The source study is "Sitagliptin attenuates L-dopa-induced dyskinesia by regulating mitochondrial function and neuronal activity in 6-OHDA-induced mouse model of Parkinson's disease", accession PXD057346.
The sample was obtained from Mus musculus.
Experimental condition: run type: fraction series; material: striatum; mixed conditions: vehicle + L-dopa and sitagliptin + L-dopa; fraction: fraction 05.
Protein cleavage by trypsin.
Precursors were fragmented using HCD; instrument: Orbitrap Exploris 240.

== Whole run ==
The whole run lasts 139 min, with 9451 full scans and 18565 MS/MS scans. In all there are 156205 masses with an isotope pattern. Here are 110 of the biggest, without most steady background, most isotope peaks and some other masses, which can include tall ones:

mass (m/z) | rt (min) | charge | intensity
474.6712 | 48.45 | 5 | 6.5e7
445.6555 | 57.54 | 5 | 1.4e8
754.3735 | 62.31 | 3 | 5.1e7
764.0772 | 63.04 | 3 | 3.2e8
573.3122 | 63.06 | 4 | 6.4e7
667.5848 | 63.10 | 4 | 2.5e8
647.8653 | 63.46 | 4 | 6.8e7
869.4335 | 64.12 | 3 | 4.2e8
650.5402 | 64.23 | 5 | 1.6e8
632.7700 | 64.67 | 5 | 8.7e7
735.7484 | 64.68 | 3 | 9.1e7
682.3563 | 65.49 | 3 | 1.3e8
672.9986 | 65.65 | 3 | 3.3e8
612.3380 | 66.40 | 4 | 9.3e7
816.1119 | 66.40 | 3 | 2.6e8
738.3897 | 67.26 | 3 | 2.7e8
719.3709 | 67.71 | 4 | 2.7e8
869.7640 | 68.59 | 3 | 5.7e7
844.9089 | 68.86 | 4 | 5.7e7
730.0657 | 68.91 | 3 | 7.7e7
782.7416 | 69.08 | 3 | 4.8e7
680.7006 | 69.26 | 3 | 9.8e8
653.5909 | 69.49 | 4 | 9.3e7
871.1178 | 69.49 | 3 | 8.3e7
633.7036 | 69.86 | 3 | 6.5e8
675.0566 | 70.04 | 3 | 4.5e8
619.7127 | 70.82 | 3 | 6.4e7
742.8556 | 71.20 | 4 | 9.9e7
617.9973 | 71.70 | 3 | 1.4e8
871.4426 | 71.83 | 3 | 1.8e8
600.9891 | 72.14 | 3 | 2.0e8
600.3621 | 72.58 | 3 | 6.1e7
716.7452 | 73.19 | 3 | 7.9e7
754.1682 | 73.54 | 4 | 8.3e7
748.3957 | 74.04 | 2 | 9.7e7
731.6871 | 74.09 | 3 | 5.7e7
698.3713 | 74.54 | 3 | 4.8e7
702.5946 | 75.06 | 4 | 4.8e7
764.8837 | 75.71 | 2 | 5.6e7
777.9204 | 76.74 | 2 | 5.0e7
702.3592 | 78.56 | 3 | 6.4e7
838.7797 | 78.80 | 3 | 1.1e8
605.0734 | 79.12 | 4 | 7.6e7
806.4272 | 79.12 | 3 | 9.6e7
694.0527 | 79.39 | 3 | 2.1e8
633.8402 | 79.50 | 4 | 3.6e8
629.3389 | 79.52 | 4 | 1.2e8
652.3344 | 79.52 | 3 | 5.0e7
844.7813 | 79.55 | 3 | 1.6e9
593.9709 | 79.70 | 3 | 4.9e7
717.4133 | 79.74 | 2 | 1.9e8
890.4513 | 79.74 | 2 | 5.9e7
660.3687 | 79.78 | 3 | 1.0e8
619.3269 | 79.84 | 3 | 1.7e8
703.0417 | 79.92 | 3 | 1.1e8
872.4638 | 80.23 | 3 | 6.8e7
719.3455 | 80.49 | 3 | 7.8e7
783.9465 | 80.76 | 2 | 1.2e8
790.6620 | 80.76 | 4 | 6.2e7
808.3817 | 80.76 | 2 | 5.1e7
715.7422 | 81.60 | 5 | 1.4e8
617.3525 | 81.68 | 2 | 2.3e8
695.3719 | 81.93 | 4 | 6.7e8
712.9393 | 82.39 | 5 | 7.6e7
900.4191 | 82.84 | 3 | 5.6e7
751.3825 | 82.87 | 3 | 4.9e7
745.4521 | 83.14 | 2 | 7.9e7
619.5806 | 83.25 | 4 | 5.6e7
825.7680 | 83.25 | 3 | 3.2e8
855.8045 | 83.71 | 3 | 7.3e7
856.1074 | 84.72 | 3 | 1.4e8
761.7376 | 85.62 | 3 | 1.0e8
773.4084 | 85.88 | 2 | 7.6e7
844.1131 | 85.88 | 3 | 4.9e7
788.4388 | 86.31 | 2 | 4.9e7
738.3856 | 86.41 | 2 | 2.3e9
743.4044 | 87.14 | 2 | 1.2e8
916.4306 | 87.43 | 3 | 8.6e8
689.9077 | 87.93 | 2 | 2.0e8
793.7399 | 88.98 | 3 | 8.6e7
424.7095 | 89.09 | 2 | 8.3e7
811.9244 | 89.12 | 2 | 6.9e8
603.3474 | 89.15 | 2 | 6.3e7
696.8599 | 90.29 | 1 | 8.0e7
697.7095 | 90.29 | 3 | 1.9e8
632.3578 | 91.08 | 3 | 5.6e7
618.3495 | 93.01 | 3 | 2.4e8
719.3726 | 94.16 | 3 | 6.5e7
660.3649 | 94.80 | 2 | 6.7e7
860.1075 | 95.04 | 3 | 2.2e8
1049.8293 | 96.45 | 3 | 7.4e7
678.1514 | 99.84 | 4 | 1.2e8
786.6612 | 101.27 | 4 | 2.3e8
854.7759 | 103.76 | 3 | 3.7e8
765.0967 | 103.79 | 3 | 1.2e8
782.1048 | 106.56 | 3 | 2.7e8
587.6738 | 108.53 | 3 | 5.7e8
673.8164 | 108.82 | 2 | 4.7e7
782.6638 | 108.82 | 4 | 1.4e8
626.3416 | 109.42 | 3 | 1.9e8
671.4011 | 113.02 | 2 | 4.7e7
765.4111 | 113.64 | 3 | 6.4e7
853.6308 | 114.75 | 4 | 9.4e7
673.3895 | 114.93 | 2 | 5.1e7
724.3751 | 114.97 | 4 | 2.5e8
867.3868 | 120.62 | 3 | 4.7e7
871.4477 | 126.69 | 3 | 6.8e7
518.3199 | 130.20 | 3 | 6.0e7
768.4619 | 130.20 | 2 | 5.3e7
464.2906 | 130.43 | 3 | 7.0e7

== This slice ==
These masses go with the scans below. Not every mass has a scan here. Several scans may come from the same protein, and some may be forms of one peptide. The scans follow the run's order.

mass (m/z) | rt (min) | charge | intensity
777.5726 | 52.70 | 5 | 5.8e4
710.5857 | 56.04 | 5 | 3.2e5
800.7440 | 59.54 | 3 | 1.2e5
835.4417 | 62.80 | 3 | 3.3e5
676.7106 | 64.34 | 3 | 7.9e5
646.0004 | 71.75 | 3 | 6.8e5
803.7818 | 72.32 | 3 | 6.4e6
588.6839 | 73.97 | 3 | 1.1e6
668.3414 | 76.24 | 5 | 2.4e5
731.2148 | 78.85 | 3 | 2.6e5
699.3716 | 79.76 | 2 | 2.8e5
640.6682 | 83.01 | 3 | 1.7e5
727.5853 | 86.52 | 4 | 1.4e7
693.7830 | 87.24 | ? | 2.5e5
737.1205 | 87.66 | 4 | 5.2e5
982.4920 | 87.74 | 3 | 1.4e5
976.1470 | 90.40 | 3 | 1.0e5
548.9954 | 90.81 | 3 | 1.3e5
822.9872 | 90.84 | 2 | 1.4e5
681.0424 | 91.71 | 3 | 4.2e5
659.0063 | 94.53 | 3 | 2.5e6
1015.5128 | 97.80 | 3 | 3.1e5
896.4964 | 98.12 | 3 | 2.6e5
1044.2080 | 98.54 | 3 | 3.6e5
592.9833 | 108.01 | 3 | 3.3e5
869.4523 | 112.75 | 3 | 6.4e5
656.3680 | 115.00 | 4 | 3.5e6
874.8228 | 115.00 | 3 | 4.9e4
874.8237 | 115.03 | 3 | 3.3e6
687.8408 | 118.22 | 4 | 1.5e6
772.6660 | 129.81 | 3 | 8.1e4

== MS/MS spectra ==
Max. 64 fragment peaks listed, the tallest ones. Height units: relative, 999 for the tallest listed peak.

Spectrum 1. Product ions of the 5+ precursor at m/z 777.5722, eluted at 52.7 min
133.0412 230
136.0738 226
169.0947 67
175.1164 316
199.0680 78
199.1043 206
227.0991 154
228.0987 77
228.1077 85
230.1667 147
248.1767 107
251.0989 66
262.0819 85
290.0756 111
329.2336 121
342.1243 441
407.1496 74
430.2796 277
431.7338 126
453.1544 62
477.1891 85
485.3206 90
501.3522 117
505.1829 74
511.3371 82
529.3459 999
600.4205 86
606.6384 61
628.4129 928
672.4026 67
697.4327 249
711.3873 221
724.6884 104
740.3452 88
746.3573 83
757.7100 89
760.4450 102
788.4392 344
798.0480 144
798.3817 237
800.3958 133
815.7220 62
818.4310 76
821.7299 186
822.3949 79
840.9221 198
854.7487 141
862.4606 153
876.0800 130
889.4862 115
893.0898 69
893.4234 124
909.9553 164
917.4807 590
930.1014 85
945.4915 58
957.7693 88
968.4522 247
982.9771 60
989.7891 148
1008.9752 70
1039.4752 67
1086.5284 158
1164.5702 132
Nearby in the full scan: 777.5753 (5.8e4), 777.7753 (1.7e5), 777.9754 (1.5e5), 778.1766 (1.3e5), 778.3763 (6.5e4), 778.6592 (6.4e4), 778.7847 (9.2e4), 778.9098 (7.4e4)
Putative IDs:
- (+229.16)-VTVVC(+57.02)EPEDYAGVAAEM(+15.99)HGSDSK(+229.16)DTSLETRR [0.90]
Marked peaks: 175.12 is y_1; 862.46 is y_7; 431.73 is y_7^2+; 711.39 is y_10^2+; 840.92 is y_13^2+; 606.64 is y_14^3+; 982.98 is y_15^2+; 798.05 is y_20^3+; 821.73 is y_21^3+; 876.08 is y_22^3+; 989.79 is y_25^3+; 329.23 is b_1; 430.28 is b_2; 529.35 is b_3; 628.41 is b_4; 788.44 is b_5; 917.48 is b_6; 511.34 is b_3-H2O; 501.35 is a_3; 600.42 is a_4; 760.45 is a_5; 889.49 is a_6; 199.10 is internal EP-CO; 227.10 is internal EP; 262.08 is internal C(+57.02)E-CO; 290.08 is internal C(+57.02)E; 342.12 is internal PED; 407.15 is internal DYAG; 505.18 is internal PEDY; 133.04 is immonium C(cam); 136.07 is immonium Y; 230.17 is tag ion; 798.38 is y_20^3+ isotope

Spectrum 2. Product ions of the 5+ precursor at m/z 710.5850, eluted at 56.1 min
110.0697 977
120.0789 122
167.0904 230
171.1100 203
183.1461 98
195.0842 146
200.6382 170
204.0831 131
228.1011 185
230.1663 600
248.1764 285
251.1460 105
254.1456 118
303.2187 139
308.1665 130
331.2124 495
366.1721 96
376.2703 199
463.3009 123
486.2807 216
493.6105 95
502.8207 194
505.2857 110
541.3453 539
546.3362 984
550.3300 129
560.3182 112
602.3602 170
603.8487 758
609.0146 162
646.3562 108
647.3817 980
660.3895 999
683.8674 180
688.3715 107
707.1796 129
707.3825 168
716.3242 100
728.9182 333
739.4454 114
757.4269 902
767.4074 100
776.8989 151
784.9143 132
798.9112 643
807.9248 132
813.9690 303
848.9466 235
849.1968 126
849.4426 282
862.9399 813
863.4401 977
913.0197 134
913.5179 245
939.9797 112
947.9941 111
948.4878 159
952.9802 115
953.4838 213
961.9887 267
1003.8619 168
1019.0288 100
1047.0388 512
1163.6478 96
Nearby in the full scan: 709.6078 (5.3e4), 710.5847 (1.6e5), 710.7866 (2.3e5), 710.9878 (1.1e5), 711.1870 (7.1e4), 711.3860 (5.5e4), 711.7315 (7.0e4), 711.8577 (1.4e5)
Putative IDs:
- (+229.16)-TPLPTLNERDTEQPTLGHLDSK(+229.16)PSSK(+229.16) [0.99]
Marked peaks: 376.27 is y_1; 463.30 is y_2; 550.33 is y_3; 647.38 is y_4; 502.82 is y_5^2+; 546.34 is y_6^2+; 603.85 is y_7^2+; 660.39 is y_8^2+; 728.92 is y_9^2+; 486.28 is y_9^3+; 757.43 is y_10^2+; 505.29 is y_10^3+; 813.97 is y_11^2+; 913.02 is y_13^2+; 609.01 is y_13^3+; 331.21 is b_1; 541.35 is b_3; 739.45 is b_5; 683.87 is b_10^2+; 798.91 is b_12^2+; 862.94 is b_13^2+; 961.99 is b_15^2+; 1047.04 is b_17^2+; 952.98 is b_15-H2O^2+; 953.48 is b_15-NH3^2+; 303.22 is a_1; 707.18 is parent-NH3^5+; 167.09 is internal GH-CO; 171.11 is internal LG; 195.08 is internal GH; 251.15 is internal HL; 308.17 is internal LGH; 366.17 is internal HLD; 560.32 is internal DSK(+229.16); 110.07 is immonium H; 230.17 is tag ion; 707.38 is parent-NH3^5+ isotope; 863.44 is b_13^2+ isotope; 913.52 is y_13^2+ isotope

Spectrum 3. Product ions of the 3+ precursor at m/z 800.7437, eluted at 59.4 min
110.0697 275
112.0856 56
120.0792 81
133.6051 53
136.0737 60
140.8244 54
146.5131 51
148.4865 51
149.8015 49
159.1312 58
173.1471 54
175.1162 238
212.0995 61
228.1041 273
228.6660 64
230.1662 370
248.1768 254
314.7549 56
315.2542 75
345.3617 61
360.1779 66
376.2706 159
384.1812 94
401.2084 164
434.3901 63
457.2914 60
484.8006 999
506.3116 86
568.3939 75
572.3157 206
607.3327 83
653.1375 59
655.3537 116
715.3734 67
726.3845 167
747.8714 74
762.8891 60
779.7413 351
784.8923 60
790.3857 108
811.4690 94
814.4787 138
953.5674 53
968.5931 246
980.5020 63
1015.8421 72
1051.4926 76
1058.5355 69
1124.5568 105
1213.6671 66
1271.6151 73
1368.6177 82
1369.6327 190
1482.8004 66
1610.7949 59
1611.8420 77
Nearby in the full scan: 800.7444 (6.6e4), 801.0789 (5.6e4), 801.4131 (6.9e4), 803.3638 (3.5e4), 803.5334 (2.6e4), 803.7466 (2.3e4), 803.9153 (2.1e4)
Putative IDs:
- (+229.16)-LGGDM(+15.99)APSVDEDPLK(+229.16)PER [0.90]
Marked peaks: 175.12 is y_1; 401.21 is y_3; 968.59 is y_6; 484.80 is y_6^2+; 457.29 is b_3; 572.32 is b_4; 790.39 is b_6; 384.18 is y_3-NH3; 655.35 is b_5-CH4SO; 726.38 is b_6-CH4SO; 1124.56 is b_10-CH4SO; 315.25 is a_1; 568.39 is internal PLK(+229.16); 112.09 is immonium R-NH3; 230.17 is tag ion

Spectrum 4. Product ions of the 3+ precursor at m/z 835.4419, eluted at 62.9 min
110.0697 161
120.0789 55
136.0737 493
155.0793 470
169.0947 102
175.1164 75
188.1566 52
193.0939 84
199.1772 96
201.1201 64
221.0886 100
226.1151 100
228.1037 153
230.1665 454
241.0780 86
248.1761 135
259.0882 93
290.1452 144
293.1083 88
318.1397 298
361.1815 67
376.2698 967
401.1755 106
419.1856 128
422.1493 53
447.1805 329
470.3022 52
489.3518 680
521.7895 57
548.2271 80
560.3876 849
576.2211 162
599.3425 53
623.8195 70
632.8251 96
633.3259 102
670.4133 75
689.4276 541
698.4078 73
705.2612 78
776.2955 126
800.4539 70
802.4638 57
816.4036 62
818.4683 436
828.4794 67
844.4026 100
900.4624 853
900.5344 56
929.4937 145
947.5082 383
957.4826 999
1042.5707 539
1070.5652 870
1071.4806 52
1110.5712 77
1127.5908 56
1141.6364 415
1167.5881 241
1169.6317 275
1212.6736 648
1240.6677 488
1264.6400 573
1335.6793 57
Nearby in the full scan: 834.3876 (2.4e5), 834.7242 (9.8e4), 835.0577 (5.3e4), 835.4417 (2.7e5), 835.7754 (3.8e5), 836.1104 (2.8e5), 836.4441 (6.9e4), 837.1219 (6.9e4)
Putative IDs:
- IISREVSDGIVAPGYEEEALK(+229.16) [0.99]
Marked peaks: 376.27 is y_1; 489.35 is y_2; 560.39 is y_3; 689.43 is y_4; 818.47 is y_5; 947.51 is y_6; 1110.57 is y_7; 1167.59 is y_8; 1264.64 is y_9; 632.83 is y_9^2+; 1335.68 is y_10; 470.30 is b_4; 599.34 is b_5; 698.41 is b_6; 900.46 is b_8; 957.48 is b_9; 1070.57 is b_10; 1169.63 is b_11; 1240.67 is b_12; 800.45 is y_5-H2O; 929.49 is y_6-H2O; 623.82 is y_9-H2O^2+; 199.18 is a_2; 670.41 is a_6; 1042.57 is a_10; 1141.64 is a_11; 1212.67 is a_12; 155.08 is internal PG; 169.09 is internal AP; 193.09 is internal GY-CO; 201.12 is internal IS; 221.09 is internal GY; 226.12 is internal APG; 241.08 is internal EE-H2O; 259.09 is internal EE; 293.11 is internal YE; 318.14 is internal PGY; 422.15 is internal YEE; 447.18 is internal PGYE; 576.22 is internal PGYEE; 705.26 is internal PGYEEE; 136.07 is immonium Y; 230.17 is tag ion; 633.33 is y_9^2+ isotope

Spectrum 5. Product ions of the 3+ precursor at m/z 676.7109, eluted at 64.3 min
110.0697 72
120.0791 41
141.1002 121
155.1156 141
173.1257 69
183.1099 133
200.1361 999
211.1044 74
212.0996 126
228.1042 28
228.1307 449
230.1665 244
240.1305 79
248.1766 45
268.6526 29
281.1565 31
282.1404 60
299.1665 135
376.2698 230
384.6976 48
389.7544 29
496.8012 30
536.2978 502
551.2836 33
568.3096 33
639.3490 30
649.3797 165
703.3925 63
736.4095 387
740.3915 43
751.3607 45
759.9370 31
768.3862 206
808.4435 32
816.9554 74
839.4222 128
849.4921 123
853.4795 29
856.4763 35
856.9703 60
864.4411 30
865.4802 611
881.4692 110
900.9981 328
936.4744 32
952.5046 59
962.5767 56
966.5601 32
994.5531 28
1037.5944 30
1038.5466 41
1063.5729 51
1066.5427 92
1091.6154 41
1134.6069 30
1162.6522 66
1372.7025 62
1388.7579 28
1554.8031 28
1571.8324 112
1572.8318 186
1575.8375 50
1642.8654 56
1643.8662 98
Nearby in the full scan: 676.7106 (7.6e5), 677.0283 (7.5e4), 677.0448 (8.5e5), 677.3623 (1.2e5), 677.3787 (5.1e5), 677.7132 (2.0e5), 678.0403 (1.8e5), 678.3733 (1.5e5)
Putative IDs:
- NIAPNISRAEIISLC(+57.02)K(+229.16) [0.99]
Marked peaks: 376.27 is y_1; 536.30 is y_2; 268.65 is y_2^2+; 649.38 is y_3; 736.41 is y_4; 849.49 is y_5; 962.58 is y_6; 1091.62 is y_7; 1162.65 is y_8; 703.39 is y_10^2+; 759.94 is y_11^2+; 816.96 is y_12^2+; 865.48 is y_13^2+; 901.00 is y_14^2+; 228.13 is b_2; 299.17 is b_3; 1066.54 is b_10; 1388.76 is y_10-NH3; 808.44 is y_12-NH3^2+; 856.48 is y_13-H2O^2+; 856.97 is y_13-NH3^2+; 211.10 is b_2-NH3; 281.16 is b_3-H2O; 282.14 is b_3-NH3; 200.14 is a_2; 1038.55 is a_10; 212.10 is internal PN; 568.31 is internal PNISR; 639.35 is internal PNISRA; 230.17 is tag ion

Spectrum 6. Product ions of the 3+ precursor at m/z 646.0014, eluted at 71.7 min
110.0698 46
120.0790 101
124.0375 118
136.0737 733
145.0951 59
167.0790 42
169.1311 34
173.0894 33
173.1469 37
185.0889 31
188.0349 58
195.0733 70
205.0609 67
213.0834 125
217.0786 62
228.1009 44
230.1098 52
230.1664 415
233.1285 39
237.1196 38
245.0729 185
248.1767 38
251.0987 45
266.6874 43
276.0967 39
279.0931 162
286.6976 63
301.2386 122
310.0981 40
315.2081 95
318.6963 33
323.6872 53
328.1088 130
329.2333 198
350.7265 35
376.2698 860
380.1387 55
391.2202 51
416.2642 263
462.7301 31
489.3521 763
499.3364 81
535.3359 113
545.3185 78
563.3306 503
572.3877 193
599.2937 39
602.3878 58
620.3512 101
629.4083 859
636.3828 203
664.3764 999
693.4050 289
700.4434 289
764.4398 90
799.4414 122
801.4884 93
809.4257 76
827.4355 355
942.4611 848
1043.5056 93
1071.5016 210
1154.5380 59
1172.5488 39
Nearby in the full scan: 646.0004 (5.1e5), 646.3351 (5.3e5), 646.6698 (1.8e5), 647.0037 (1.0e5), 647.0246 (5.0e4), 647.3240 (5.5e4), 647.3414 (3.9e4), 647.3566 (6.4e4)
Putative IDs:
- (+229.16)-VSFTYDETAGM(+15.99)LK(+229.16) [0.99]
Marked peaks: 376.27 is y_1; 489.35 is y_2; 636.38 is y_3; 318.70 is y_3^2+; 693.41 is y_4; 764.44 is y_5; 329.23 is b_1; 416.26 is b_2; 563.33 is b_3; 664.38 is b_4; 827.44 is b_5; 942.46 is b_6; 1071.50 is b_7; 1172.55 is b_8; 572.39 is y_3-CH4SO; 286.70 is y_3-CH4SO^2+; 629.41 is y_4-CH4SO; 700.44 is y_5-CH4SO; 801.49 is y_6-CH4SO; 545.32 is b_3-H2O; 809.43 is b_5-H2O; 1154.54 is b_8-H2O; 301.24 is a_1; 535.34 is a_3; 799.44 is a_5; 1043.51 is a_7; 145.10 is internal TA-CO; 173.09 is internal TA; 205.06 is internal GM(+15.99); 217.08 is internal DE-CO; 230.11 is internal TAG; 245.07 is internal DE; 251.10 is internal YD-CO; 276.10 is internal AGM(+15.99); 279.09 is internal YD; 380.14 is internal TYD; 120.08 is immonium F; 136.07 is immonium Y; 230.17 is tag ion

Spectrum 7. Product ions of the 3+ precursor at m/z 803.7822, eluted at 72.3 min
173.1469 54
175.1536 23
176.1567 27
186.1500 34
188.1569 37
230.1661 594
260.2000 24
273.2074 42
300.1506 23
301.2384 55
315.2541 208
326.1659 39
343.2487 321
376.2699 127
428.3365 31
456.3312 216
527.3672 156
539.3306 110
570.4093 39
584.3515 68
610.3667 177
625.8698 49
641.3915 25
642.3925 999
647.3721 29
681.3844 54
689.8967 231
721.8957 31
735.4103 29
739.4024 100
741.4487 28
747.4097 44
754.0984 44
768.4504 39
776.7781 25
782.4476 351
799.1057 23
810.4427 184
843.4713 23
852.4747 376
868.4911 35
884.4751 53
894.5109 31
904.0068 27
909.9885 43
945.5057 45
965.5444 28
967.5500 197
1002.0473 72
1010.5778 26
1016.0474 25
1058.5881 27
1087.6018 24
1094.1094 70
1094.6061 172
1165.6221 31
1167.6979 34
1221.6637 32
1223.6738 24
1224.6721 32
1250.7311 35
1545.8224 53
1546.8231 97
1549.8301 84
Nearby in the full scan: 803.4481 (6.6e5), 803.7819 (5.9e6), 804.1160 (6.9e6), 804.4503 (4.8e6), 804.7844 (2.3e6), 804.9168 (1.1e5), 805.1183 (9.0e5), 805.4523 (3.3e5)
Putative IDs:
- (+229.16)-ILADPLDQM(+15.99)K(+229.16)AEAYK(+229.16) [0.99]
Marked peaks: 376.27 is y_1; 539.33 is y_2; 610.37 is y_3; 739.40 is y_4; 810.44 is y_5; 1167.70 is y_6; 584.35 is y_6^2+; 721.90 is y_8^2+; 884.48 is y_11^2+; 343.25 is b_1; 456.33 is b_2; 527.37 is b_3; 642.39 is b_4; 967.55 is b_7; 1250.73 is y_7-CH4SO; 689.90 is y_8-CH4SO^2+; 852.47 is y_11-CH4SO^2+; 315.25 is a_1; 428.34 is a_2; 782.45 is parent-CH4SO^3+; 300.15 is internal LAD; 326.17 is internal DPL; 230.17 is tag ion

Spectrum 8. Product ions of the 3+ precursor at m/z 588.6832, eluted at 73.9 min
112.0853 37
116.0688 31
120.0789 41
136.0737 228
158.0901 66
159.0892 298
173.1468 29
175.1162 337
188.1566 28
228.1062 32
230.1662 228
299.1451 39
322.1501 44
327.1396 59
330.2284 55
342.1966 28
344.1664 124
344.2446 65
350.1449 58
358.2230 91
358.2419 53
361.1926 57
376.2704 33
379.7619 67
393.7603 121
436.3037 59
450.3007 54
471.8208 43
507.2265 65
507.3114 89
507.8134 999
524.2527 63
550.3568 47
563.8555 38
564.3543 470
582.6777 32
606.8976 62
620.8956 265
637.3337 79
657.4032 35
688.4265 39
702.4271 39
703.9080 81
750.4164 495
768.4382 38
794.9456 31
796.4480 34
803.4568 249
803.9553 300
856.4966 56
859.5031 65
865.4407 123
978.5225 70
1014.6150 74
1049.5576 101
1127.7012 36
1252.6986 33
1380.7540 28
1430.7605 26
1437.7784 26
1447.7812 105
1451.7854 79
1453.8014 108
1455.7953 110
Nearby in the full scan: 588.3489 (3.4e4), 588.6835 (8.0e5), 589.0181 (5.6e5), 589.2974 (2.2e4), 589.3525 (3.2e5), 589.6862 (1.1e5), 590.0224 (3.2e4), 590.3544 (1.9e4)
Putative IDs:
- (+229.16)-QK(+229.16)AIDLLYWR [0.99]
Marked peaks: 175.12 is y_1; 361.19 is y_2; 524.25 is y_3; 637.33 is y_4; 750.42 is y_5; 865.44 is y_6; 978.52 is y_7; 1049.56 is y_8; 703.91 is y_9^2+; 358.22 is b_1; 358.24 is b_2^2+; 393.76 is b_3^2+; 450.30 is b_4^2+; 1014.62 is b_5; 507.81 is b_5^2+; 1127.70 is b_6; 564.35 is b_6^2+; 620.90 is b_7^2+; 702.43 is b_8^2+; 158.09 is y_1-NH3; 344.17 is y_2-NH3; 507.23 is y_3-NH3; 330.23 is a_1; 582.68 is parent-H2O^3+; 322.15 is internal YW-CO; 342.20 is internal IDL; 350.14 is internal YW; 657.40 is internal K(+229.16)AID; 112.09 is immonium R-NH3; 136.07 is immonium Y; 159.09 is immonium W; 230.17 is tag ion

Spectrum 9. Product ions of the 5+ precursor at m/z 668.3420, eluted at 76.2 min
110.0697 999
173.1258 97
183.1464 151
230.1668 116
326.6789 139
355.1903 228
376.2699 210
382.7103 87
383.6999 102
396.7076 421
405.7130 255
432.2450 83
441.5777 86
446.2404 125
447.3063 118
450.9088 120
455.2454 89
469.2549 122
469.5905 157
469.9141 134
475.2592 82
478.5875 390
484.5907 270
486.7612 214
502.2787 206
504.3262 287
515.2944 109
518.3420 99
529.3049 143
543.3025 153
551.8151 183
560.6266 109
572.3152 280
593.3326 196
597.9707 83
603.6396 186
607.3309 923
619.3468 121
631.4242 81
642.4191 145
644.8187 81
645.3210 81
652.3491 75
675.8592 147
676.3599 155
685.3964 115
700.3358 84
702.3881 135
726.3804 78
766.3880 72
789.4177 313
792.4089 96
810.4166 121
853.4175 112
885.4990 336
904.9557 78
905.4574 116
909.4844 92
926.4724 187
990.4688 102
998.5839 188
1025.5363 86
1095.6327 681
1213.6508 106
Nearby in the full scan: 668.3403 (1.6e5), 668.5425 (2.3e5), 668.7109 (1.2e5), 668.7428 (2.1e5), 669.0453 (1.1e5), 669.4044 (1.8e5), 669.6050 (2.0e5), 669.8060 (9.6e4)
Putative IDs:
- (+229.16)-TRELENLQHTVEELQAQVHSM(+15.99)DGAK(+229.16) [0.99]
Marked peaks: 376.27 is y_1; 447.31 is y_2; 504.33 is y_3; 619.35 is y_4; 766.39 is y_5; 383.70 is y_5^2+; 853.42 is y_6; 990.47 is y_7; 644.82 is y_10^2+; 486.76 is b_6^2+; 543.30 is b_7^2+; 1213.65 is b_8; 607.33 is b_8^2+; 675.86 is b_9^2+; 450.91 is b_9^3+; 726.38 is b_10^2+; 484.59 is b_10^3+; 560.63 is b_12^3+; 904.96 is b_13^2+; 603.64 is b_13^3+; 702.39 is y_5-CH4SO; 789.42 is y_6-CH4SO; 926.47 is y_7-CH4SO; 1025.54 is y_8-CH4SO; 700.34 is y_11-NH3^2+; 110.07 is immonium H; 230.17 is tag ion; 645.32 is y_10^2+ isotope; 676.36 is b_9^2+ isotope; 905.46 is b_13^2+ isotope

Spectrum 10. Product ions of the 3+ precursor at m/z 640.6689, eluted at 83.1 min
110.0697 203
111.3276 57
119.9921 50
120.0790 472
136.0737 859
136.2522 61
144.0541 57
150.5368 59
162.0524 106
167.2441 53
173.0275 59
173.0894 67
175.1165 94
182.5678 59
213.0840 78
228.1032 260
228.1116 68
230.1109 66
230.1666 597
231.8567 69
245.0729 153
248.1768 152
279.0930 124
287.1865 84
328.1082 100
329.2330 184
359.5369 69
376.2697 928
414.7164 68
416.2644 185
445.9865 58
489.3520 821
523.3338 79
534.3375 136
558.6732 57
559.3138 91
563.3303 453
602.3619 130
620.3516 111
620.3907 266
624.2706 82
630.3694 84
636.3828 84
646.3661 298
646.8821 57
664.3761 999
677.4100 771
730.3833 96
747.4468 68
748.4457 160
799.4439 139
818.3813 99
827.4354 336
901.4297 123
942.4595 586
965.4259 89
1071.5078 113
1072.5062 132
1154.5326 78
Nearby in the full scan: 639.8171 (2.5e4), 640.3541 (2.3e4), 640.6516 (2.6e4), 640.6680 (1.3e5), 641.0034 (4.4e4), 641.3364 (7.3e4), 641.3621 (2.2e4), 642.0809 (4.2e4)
Compared with scan 6, the neutral mass is about 16.00 Da lighter. Recurring here: scan 6's b_2, b_3, b_4, b_5, b_6, b_7, y_1 and y_2. Shifted by that mass: that scan's y_3 to 620.39, y_4 to 677.41, y_5 to 748.45.
Putative IDs:
- (+229.16)-VSFTYDETAGMLK(+229.16) [0.99]
Marked peaks: 376.27 is y_1; 489.35 is y_2; 620.39 is y_3; 677.41 is y_4; 748.45 is y_5; 329.23 is b_1; 416.26 is b_2; 563.33 is b_3; 664.38 is b_4; 827.44 is b_5; 942.46 is b_6; 1071.51 is b_7; 646.37 is b_4-H2O; 1154.53 is b_8-H2O; 636.38 is a_4; 799.44 is a_5; 173.09 is internal TA; 230.11 is internal TAG; 245.07 is internal DE; 279.09 is internal YD; 120.08 is immonium F; 136.07 is immonium Y; 230.17 is tag ion; 1072.51 is b_7 isotope

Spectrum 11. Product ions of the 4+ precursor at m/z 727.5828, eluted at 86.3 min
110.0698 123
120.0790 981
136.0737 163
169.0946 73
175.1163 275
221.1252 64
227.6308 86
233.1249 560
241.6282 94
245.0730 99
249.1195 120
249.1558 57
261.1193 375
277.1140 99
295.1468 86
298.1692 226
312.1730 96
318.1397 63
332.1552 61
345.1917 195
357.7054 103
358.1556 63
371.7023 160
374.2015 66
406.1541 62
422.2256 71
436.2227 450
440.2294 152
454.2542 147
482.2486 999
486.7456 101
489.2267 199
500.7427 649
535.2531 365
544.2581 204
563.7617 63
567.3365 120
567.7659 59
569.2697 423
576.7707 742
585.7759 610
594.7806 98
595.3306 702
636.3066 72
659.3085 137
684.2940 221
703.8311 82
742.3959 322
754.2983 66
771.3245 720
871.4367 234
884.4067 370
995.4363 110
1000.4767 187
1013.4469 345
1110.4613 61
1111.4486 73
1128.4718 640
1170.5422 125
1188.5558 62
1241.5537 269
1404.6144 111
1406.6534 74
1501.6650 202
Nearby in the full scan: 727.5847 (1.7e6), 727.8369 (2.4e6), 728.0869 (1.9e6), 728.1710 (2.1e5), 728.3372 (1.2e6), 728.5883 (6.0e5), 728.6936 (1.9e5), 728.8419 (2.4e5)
Putative IDs:
- (+229.16)-DHLFEESTFAPYIDELSDEQHR [0.90]
Marked peaks: 175.12 is y_1; 312.17 is y_2; 440.23 is y_3; 569.27 is y_4; 684.29 is y_5; 771.32 is y_6; 884.41 is y_7; 1013.45 is y_8; 1128.47 is y_9; 1241.55 is y_10; 1404.61 is y_11; 1501.67 is y_12; 345.19 is b_1; 482.25 is b_2; 241.63 is b_2^2+; 595.33 is b_3; 298.17 is b_3^2+; 742.40 is b_4; 371.70 is b_4^2+; 871.44 is b_5; 436.22 is b_5^2+; 1000.48 is b_6; 500.74 is b_6^2+; 544.26 is b_7^2+; 1188.56 is b_8; 594.78 is b_8^2+; 1406.65 is b_10; 703.83 is b_10^2+; 295.15 is y_2-NH3; 754.30 is y_6-NH3; 995.44 is y_8-H2O; 1110.46 is y_9-H2O; 1111.45 is y_9-NH3; 535.25 is b_7-H2O^2+; 1170.54 is b_8-H2O; 585.78 is b_8-H2O^2+; 659.31 is b_9-H2O^2+; 454.25 is a_2; 567.34 is a_3; 169.09 is internal AP; 221.13 is internal TF-CO; 233.12 is internal PY-CO; 245.07 is internal DE; 249.12 is internal TF; 261.12 is internal PY; 277.11 is internal FE; 332.16 is internal APY; 358.16 is internal IDE; 374.20 is internal PYI; 406.15 is internal FEE; 489.23 is internal PYID; 110.07 is immonium H; 120.08 is immonium F; 136.07 is immonium Y

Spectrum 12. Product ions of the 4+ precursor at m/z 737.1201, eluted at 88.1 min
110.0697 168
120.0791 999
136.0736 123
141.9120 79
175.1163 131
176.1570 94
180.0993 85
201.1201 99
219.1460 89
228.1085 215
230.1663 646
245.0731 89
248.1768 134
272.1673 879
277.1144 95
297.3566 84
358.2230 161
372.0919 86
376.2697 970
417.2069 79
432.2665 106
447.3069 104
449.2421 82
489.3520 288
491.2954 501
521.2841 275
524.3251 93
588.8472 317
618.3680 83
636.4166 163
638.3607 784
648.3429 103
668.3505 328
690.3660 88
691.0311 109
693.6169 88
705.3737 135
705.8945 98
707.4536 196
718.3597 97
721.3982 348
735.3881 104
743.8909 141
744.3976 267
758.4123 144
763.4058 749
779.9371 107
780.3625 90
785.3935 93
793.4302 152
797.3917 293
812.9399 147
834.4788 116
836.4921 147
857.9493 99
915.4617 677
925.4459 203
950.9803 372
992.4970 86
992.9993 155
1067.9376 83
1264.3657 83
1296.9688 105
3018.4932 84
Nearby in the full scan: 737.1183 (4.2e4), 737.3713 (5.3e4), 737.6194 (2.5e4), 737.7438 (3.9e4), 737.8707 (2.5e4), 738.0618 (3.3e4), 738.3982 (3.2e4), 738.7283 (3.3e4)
Putative IDs:
- (+229.16)-QYFEQFGK(+229.16)VEDAM(+15.99)LM(+15.99)FDK(+229.16) [0.99]
Marked peaks: 376.27 is y_1; 491.30 is y_2; 638.36 is y_3; 785.39 is y_4; 358.22 is b_1; 521.28 is b_2; 668.35 is b_3; 797.39 is b_4; 925.45 is b_5; 743.89 is b_8^2+; 793.43 is b_9^2+; 857.95 is b_10^2+; 915.46 is b_11^2+; 950.98 is b_12^2+; 721.40 is y_4-CH4SO; 834.48 is y_5-CH4SO; 780.36 is b_4-NH3; 735.39 is b_8-NH3^2+; 245.07 is internal ED; 277.11 is internal FE; 120.08 is immonium F; 136.07 is immonium Y; 230.17 is tag ion

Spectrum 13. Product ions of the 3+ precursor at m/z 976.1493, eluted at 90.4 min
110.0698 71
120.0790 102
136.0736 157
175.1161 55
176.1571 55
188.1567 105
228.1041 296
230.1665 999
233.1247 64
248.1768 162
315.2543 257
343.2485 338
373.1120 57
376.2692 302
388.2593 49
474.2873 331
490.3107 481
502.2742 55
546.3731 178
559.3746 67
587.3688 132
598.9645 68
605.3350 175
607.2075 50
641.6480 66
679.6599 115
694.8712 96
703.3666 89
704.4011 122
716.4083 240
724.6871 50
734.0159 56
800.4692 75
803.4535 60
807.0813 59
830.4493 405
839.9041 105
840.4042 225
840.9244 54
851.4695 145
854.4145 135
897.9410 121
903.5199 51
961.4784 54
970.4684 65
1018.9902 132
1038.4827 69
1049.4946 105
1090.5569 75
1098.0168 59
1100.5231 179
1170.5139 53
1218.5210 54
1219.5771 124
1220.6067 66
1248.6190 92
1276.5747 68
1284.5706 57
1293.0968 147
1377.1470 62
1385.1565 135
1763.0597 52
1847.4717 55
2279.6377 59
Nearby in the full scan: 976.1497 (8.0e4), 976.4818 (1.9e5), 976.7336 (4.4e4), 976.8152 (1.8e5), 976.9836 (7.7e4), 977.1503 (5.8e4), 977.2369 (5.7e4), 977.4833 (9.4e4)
Putative IDs:
- (+229.16)-LMIENPYETRSDSFYFVDNK(+229.16) [0.99]
Marked peaks: 376.27 is y_1; 490.31 is y_2; 605.34 is y_3; 704.40 is y_4; 851.47 is y_5; 1248.62 is y_8; 854.41 is y_12^2+; 343.25 is b_1; 474.29 is b_2; 587.37 is b_3; 716.41 is b_4; 830.45 is b_5; 1090.56 is b_7; 839.90 is b_12^2+; 1038.48 is b_15^2+; 315.25 is a_1; 559.37 is a_3; 970.47 is parent-NH3^3+; 120.08 is immonium F; 136.07 is immonium Y; 230.17 is tag ion

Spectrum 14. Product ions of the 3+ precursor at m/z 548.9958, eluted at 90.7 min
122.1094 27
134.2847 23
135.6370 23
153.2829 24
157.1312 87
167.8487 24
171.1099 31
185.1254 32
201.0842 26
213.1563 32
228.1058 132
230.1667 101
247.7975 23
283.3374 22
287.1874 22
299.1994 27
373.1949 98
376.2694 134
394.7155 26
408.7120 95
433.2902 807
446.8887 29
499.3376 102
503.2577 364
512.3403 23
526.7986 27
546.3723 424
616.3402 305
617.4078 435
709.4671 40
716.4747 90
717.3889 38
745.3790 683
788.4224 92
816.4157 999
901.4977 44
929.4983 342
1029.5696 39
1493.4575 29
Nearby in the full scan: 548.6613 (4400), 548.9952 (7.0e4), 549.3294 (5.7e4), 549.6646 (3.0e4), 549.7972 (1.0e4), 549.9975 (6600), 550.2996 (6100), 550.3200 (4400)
Putative IDs:
- (+229.16)-GTDLEALVAIGK(+229.16) [0.99]
Marked peaks: 376.27 is y_1; 433.29 is y_2; 546.37 is y_3; 617.41 is y_4; 716.47 is y_5; 287.19 is b_1; 503.26 is b_3; 616.34 is b_4; 745.38 is b_5; 816.42 is b_6; 929.50 is b_7; 717.39 is a_5; 788.42 is a_6; 901.50 is a_7; 157.13 is internal AL-CO; 171.11 is internal VA; 185.13 is internal AL; 201.08 is internal EA; 213.16 is internal LV; 230.17 is tag ion

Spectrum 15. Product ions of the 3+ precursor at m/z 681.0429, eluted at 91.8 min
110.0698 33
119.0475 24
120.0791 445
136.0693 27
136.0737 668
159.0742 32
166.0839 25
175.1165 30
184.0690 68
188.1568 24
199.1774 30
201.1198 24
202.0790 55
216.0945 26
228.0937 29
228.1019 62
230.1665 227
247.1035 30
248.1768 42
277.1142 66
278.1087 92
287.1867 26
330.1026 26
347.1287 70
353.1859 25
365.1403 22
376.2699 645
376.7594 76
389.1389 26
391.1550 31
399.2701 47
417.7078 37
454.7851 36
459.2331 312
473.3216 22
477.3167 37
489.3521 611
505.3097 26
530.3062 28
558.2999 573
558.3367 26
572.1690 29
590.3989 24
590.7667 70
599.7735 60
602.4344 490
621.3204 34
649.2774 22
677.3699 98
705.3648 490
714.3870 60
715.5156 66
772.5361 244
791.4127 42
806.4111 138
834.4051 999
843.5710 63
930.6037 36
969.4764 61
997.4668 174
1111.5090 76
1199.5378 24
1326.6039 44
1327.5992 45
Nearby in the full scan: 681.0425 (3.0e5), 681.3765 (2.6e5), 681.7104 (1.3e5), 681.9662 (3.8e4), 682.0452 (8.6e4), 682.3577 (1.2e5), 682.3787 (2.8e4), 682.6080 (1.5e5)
Putative IDs:
- (+229.16)-GGDVFEYNSAGLLIK(+229.16) [0.99]
Marked peaks: 376.27 is y_1; 489.35 is y_2; 602.43 is y_3; 715.52 is y_4; 772.54 is y_5; 843.57 is y_6; 930.60 is y_7; 287.19 is b_1; 459.23 is b_3; 558.30 is b_4; 705.36 is b_5; 834.41 is b_6; 997.47 is b_7; 1111.51 is b_8; 1326.60 is b_11; 530.31 is a_4; 677.37 is a_5; 806.41 is a_6; 969.48 is a_7; 159.07 is internal SA; 184.07 is internal NS-H2O; 202.08 is internal NS; 216.09 is internal SAG; 277.11 is internal FE; 278.11 is internal YN; 347.13 is internal YNS-H2O; 365.14 is internal YNS; 120.08 is immonium F; 136.07 is immonium Y; 230.17 is tag ion; 1327.60 is b_11 isotope

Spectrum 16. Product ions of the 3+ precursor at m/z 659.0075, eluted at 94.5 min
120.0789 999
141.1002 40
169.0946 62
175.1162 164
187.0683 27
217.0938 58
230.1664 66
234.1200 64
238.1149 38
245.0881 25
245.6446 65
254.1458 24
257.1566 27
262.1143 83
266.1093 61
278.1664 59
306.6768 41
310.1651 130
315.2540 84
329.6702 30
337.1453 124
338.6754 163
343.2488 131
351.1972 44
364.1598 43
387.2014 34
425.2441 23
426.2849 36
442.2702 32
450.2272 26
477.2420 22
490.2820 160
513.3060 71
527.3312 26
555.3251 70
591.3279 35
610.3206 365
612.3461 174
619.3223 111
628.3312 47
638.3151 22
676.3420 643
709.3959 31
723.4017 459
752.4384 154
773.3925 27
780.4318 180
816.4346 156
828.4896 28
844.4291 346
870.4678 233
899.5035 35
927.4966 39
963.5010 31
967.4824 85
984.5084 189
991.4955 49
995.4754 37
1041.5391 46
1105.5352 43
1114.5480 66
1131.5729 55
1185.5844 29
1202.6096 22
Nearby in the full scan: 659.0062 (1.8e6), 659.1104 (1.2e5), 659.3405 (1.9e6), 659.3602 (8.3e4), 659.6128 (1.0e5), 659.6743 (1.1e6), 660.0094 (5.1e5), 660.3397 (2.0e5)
Putative IDs:
- (+229.16)-IM(+15.99)ENIWQNQGLDLR [0.90]
Marked peaks: 175.12 is y_1; 351.20 is y_6^2+; 343.25 is b_1; 490.28 is b_2; 619.32 is b_3; 426.28 is b_2-CH4SO; 555.33 is b_3-CH4SO; 315.25 is a_1; 591.33 is a_3; 230.17 is tag ion

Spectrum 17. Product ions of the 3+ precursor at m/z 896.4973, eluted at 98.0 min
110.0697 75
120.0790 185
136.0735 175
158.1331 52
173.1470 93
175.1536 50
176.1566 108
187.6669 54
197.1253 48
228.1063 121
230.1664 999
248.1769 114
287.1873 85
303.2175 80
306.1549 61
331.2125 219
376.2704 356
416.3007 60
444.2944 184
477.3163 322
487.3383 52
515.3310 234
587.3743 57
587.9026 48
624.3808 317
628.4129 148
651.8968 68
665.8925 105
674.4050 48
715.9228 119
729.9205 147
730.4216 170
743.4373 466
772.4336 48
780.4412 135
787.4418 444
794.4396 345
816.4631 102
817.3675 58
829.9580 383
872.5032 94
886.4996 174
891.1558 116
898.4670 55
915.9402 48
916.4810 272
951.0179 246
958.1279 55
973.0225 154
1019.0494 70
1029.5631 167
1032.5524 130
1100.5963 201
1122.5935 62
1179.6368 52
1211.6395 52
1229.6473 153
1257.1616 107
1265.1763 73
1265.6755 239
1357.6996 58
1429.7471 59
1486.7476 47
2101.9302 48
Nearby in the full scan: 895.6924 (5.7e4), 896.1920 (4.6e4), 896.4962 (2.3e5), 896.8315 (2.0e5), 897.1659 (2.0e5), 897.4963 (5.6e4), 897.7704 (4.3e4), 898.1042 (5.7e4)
Putative IDs:
- (+229.16)-TLALDK(+229.16)TEQEALEYFTK(+229.16) [0.99]
Marked peaks: 376.27 is y_1; 477.32 is y_2; 624.38 is y_3; 787.44 is y_4; 916.48 is y_5; 1029.56 is y_6; 1100.60 is y_7; 1229.65 is y_8; 1357.70 is y_9; 1486.75 is y_10; 973.02 is y_12^2+; 1122.59 is y_15^2+; 331.21 is b_1; 444.29 is b_2; 515.33 is b_3; 628.41 is b_4; 743.44 is b_5; 665.89 is b_8^2+; 729.92 is b_9^2+; 794.44 is b_10^2+; 829.96 is b_11^2+; 886.50 is b_12^2+; 951.02 is b_13^2+; 1032.55 is b_14^2+; 898.47 is y_5-H2O; 1211.64 is y_8-H2O; 303.22 is a_1; 416.30 is a_2; 487.34 is a_3; 120.08 is immonium F; 136.07 is immonium Y; 230.17 is tag ion; 730.42 is b_9^2+ isotope

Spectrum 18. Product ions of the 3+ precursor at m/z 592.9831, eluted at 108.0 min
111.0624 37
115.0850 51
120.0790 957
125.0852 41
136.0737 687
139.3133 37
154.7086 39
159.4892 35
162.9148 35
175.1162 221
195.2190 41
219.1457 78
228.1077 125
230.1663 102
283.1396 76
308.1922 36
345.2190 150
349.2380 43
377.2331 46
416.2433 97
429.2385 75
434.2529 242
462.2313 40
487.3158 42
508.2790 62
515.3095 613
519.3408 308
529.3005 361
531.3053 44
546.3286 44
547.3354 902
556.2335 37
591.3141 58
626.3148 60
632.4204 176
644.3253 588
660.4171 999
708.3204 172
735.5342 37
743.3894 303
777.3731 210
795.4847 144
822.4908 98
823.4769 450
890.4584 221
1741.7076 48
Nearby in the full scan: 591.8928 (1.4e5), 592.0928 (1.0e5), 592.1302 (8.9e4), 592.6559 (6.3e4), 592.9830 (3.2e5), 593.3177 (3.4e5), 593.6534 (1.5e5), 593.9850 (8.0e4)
Putative IDs:
- (+229.16)-FGLIYFVDGTM(+15.99)IR [0.99]
Marked peaks: 175.12 is y_1; 708.32 is y_6; 377.23 is b_1; 434.25 is b_2; 547.34 is b_3; 660.42 is b_4; 823.48 is b_5; 529.30 is y_5-CH4SO; 644.33 is y_6-CH4SO; 743.39 is y_7-CH4SO; 890.46 is y_8-CH4SO; 416.24 is b_2-H2O; 349.24 is a_1; 519.34 is a_3; 632.42 is a_4; 795.48 is a_5; 120.08 is immonium F; 136.07 is immonium Y; 230.17 is tag ion

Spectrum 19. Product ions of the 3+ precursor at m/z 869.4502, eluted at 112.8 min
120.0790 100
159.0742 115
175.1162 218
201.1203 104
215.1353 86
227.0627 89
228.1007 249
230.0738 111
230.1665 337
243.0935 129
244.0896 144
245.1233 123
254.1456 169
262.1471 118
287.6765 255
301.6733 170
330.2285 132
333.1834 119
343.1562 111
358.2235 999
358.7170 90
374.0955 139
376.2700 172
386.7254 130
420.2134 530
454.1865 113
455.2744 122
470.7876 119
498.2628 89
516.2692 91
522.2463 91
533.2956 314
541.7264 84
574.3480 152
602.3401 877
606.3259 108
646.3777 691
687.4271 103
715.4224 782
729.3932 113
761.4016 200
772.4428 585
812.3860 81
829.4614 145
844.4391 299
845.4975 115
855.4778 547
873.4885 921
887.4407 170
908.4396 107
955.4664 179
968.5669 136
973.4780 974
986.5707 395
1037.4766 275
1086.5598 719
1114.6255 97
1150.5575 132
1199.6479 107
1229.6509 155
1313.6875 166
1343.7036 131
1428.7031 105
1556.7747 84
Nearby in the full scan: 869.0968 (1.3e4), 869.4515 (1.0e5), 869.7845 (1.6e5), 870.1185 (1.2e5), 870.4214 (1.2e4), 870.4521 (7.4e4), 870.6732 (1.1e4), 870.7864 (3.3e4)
Putative IDs:
- (+229.16)-QPFLGTLQDNLIEM(+15.99)DILSASR [0.99]
Marked peaks: 175.12 is y_1; 262.15 is y_2; 333.18 is y_3; 420.21 is y_4; 533.30 is y_5; 646.38 is y_6; 761.40 is y_7; 908.44 is y_8; 1037.48 is y_9; 1150.56 is y_10; 358.22 is b_1; 455.27 is b_2; 602.34 is b_3; 715.42 is b_4; 772.44 is b_5; 873.49 is b_6; 986.57 is b_7; 1114.63 is b_8; 1229.65 is b_9; 1343.70 is b_10; 245.12 is y_2-NH3; 516.27 is y_5-NH3; 844.44 is y_8-CH4SO; 973.48 is y_9-CH4SO; 1086.56 is y_10-CH4SO; 1199.65 is y_11-CH4SO; 1313.69 is y_12-CH4SO; 1428.70 is y_13-CH4SO; 1556.77 is y_14-CH4SO; 855.48 is b_6-H2O; 968.57 is b_7-H2O; 330.23 is a_1; 574.35 is a_3; 687.43 is a_4; 845.50 is a_6; 159.07 is internal GT; 201.12 is internal LS; 215.14 is internal TL; 230.07 is internal DN; 244.09 is internal QD; 343.16 is internal DNL; 120.08 is immonium F; 230.17 is tag ion

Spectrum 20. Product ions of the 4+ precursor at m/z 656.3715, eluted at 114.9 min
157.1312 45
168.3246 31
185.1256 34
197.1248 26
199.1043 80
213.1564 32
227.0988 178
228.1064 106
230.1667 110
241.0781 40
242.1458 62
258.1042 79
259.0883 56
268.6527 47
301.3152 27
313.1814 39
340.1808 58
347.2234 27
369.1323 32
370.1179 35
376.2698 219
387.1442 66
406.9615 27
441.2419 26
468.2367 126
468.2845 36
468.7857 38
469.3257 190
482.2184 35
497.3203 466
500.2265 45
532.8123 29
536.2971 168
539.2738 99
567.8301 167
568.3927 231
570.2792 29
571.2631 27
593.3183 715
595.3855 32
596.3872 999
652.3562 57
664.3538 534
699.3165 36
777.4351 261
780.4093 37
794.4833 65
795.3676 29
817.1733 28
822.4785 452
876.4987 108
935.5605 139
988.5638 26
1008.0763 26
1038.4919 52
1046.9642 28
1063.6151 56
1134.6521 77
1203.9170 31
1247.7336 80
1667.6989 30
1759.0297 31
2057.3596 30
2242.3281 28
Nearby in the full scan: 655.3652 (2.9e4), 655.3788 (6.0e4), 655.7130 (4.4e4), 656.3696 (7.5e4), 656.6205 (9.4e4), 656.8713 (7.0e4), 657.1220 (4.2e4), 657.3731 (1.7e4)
Putative IDs:
- (+229.16)-GPIVPEIQALQEEIVIAGC(+57.02)K(+229.16) [0.99]
Marked peaks: 376.27 is y_1; 536.30 is y_2; 268.65 is y_2^2+; 593.32 is y_3; 664.35 is y_4; 777.44 is y_5; 876.50 is y_6; 497.32 is b_3; 596.39 is b_4; 822.48 is b_6; 935.56 is b_7; 1063.62 is b_8; 1134.65 is b_9; 1247.73 is b_10; 469.33 is a_3; 568.39 is a_4; 794.48 is a_6; 157.13 is internal AL-CO; 185.13 is internal AL; 197.12 is internal VP; 199.10 is internal PE-CO; 213.16 is internal IV; 227.10 is internal PE; 241.08 is internal EE-H2O; 242.15 is internal IQ; 258.10 is internal QE; 259.09 is internal EE; 313.18 is internal IQA; 340.18 is internal PEI; 369.13 is internal QEE-H2O; 387.14 is internal QEE; 468.24 is internal PEIQ; 500.23 is internal LQEE; 539.27 is internal PEIQA; 652.36 is internal PEIQAL; 230.17 is tag ion

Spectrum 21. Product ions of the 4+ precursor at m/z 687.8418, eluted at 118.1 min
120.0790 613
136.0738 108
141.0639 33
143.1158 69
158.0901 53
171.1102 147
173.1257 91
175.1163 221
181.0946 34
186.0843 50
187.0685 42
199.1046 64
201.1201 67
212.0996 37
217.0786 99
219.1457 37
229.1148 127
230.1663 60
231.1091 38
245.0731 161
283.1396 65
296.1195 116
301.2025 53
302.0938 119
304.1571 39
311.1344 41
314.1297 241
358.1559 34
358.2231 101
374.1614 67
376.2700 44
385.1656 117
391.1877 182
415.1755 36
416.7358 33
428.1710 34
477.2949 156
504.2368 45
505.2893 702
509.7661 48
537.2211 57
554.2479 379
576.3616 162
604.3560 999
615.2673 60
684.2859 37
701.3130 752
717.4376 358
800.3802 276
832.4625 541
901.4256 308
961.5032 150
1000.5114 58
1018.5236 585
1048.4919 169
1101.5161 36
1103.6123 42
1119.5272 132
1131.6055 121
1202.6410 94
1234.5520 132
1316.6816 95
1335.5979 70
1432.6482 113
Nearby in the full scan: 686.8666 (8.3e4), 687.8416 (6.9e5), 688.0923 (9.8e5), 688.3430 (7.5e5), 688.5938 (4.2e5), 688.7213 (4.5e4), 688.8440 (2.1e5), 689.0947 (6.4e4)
Putative IDs:
- (+229.16)-AGFVLDEGLANPTDAFTVFYSER [0.99]
Marked peaks: 175.12 is y_1; 304.16 is y_2; 391.19 is y_3; 554.25 is y_4; 701.31 is y_5; 800.38 is y_6; 901.43 is y_7; 1048.49 is y_8; 1119.53 is y_9; 1234.55 is y_10; 1335.60 is y_11; 1432.65 is y_12; 301.20 is b_1; 358.22 is b_2; 505.29 is b_3; 604.36 is b_4; 717.44 is b_5; 832.46 is b_6; 961.50 is b_7; 1018.52 is b_8; 1131.61 is b_9; 1202.64 is b_10; 1316.68 is b_11; 158.09 is y_1-NH3; 374.16 is y_3-NH3; 537.22 is y_4-NH3; 684.29 is y_5-NH3; 1101.52 is y_9-H2O; 1000.51 is b_8-H2O; 477.29 is a_3; 576.36 is a_4; 1103.61 is a_9; 143.12 is internal GL-CO; 171.11 is internal GL; 173.13 is internal TV-CO; 181.09 is internal PT-H2O; 186.08 is internal AN; 187.07 is internal EG; 199.10 is internal PT; 201.12 is internal TV; 212.10 is internal NP; 217.08 is internal TD; 229.11 is internal LD; 245.07 is internal DE; 283.14 is internal FY-CO; 296.12 is internal PTD-H2O; 302.09 is internal DEG; 311.13 is internal FY; 314.13 is internal PTD; 358.16 is internal LDE; 385.17 is internal PTDA; 415.18 is internal LDEG; 428.17 is internal NPTD; 120.08 is immonium F; 136.07 is immonium Y; 230.17 is tag ion

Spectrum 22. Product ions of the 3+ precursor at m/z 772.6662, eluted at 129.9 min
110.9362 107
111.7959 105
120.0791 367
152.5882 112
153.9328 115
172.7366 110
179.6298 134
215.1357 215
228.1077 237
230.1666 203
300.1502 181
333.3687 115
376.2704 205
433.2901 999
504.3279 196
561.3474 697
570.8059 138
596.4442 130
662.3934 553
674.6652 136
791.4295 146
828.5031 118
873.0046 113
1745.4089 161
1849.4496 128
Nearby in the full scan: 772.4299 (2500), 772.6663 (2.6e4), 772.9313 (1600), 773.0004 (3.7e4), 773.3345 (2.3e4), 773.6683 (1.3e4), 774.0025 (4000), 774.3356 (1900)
Putative IDs: no reliable match

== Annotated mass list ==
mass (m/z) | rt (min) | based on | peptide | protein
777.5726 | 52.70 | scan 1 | (+229.16)-VTVVC(+57.02)EPEDYAGVAAEM(+15.99)HGSDSK(+229.16)DTSLETRR | Atic
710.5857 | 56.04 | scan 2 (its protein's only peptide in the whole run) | (+229.16)-TPLPTLNERDTEQPTLGHLDSK(+229.16)PSSK(+229.16) | Mark2 (rests on one peptide)
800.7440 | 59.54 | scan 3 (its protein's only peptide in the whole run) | (+229.16)-LGGDM(+15.99)APSVDEDPLK(+229.16)PER | Lmtk3 (rests on one peptide)
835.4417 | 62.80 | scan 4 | IISREVSDGIVAPGYEEEALK(+229.16) | Atic
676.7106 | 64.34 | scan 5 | NIAPNISRAEIISLC(+57.02)K(+229.16) | Srrt
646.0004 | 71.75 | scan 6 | (+229.16)-VSFTYDETAGM(+15.99)LK(+229.16) | Tenm4
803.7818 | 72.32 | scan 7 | (+229.16)-ILADPLDQM(+15.99)K(+229.16)AEAYK(+229.16) | Rtn1
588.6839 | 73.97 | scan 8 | (+229.16)-QK(+229.16)AIDLLYWR | Rtn1
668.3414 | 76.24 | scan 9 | (+229.16)-TRELENLQHTVEELQAQVHSM(+15.99)DGAK(+229.16) | Gripap1
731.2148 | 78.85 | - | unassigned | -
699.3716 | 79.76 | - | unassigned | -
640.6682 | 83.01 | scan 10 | (+229.16)-VSFTYDETAGMLK(+229.16) | Tenm4
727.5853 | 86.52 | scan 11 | (+229.16)-DHLFEESTFAPYIDELSDEQHR | Rtn1
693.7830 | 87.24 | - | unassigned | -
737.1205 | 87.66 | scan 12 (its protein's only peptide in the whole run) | (+229.16)-QYFEQFGK(+229.16)VEDAM(+15.99)LM(+15.99)FDK(+229.16) | Msi2 (rests on one peptide)
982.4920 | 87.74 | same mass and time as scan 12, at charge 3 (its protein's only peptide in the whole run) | (+229.16)-QYFEQFGK(+229.16)VEDAM(+15.99)LM(+15.99)FDK(+229.16) | Msi2 (rests on one peptide)
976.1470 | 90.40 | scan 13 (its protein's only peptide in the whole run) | (+229.16)-LMIENPYETRSDSFYFVDNK(+229.16) | Unc119b (rests on one peptide)
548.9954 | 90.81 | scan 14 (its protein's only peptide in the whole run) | (+229.16)-GTDLEALVAIGK(+229.16) | Nbas (rests on one peptide)
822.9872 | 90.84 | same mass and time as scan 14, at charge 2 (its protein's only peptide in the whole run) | (+229.16)-GTDLEALVAIGK(+229.16) | Nbas (rests on one peptide)
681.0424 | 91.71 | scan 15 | (+229.16)-GGDVFEYNSAGLLIK(+229.16) | Tenm4
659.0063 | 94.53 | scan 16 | (+229.16)-IM(+15.99)ENIWQNQGLDLR | Pik3ca
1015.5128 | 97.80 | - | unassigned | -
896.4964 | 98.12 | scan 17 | (+229.16)-TLALDK(+229.16)TEQEALEYFTK(+229.16) | Pik3ca
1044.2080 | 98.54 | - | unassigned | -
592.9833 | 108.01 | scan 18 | (+229.16)-FGLIYFVDGTM(+15.99)IR | Tenm4
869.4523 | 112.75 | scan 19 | (+229.16)-QPFLGTLQDNLIEM(+15.99)DILSASR | Tenm4
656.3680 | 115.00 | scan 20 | (+229.16)-GPIVPEIQALQEEIVIAGC(+57.02)K(+229.16) | Tenm4
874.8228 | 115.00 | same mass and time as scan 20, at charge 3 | (+229.16)-GPIVPEIQALQEEIVIAGC(+57.02)K(+229.16) | Tenm4
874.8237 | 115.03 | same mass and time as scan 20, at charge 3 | (+229.16)-GPIVPEIQALQEEIVIAGC(+57.02)K(+229.16) | Tenm4
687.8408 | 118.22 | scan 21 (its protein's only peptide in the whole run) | (+229.16)-AGFVLDEGLANPTDAFTVFYSER | Acy1 (rests on one peptide)
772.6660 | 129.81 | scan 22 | unassigned | -

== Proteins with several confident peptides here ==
- Scans 1 and 4: 2 peptides of Bifunctional purine biosynthesis protein ATIC (Atic, Q9CWJ9). These scans cover residues 142-172 and 332-352 of its 592 residues.
- Scans 6, 10, 15, 18, 19 and 20: 5 peptides of Teneurin-4 (Tenm4, Q3UHK6). These scans cover residues 255-275, 1041-1060, 1360-1372, 2032-2044 and 2267-2281 of its 2771 residues.
- Scans 7, 8 and 11: 3 peptides of Reticulon-1 (Rtn1, Q8K0T0). These scans cover residues 181-195, 252-273 and 591-600 of its 780 residues.
- Scans 16 and 17: 2 peptides of Phosphatidylinositol 4,5-bisphosphate 3-kinase catalytic subunit alpha isoform (Pik3ca, P42337). These scans cover residues 819-832 and 1025-1041 of its 1068 residues.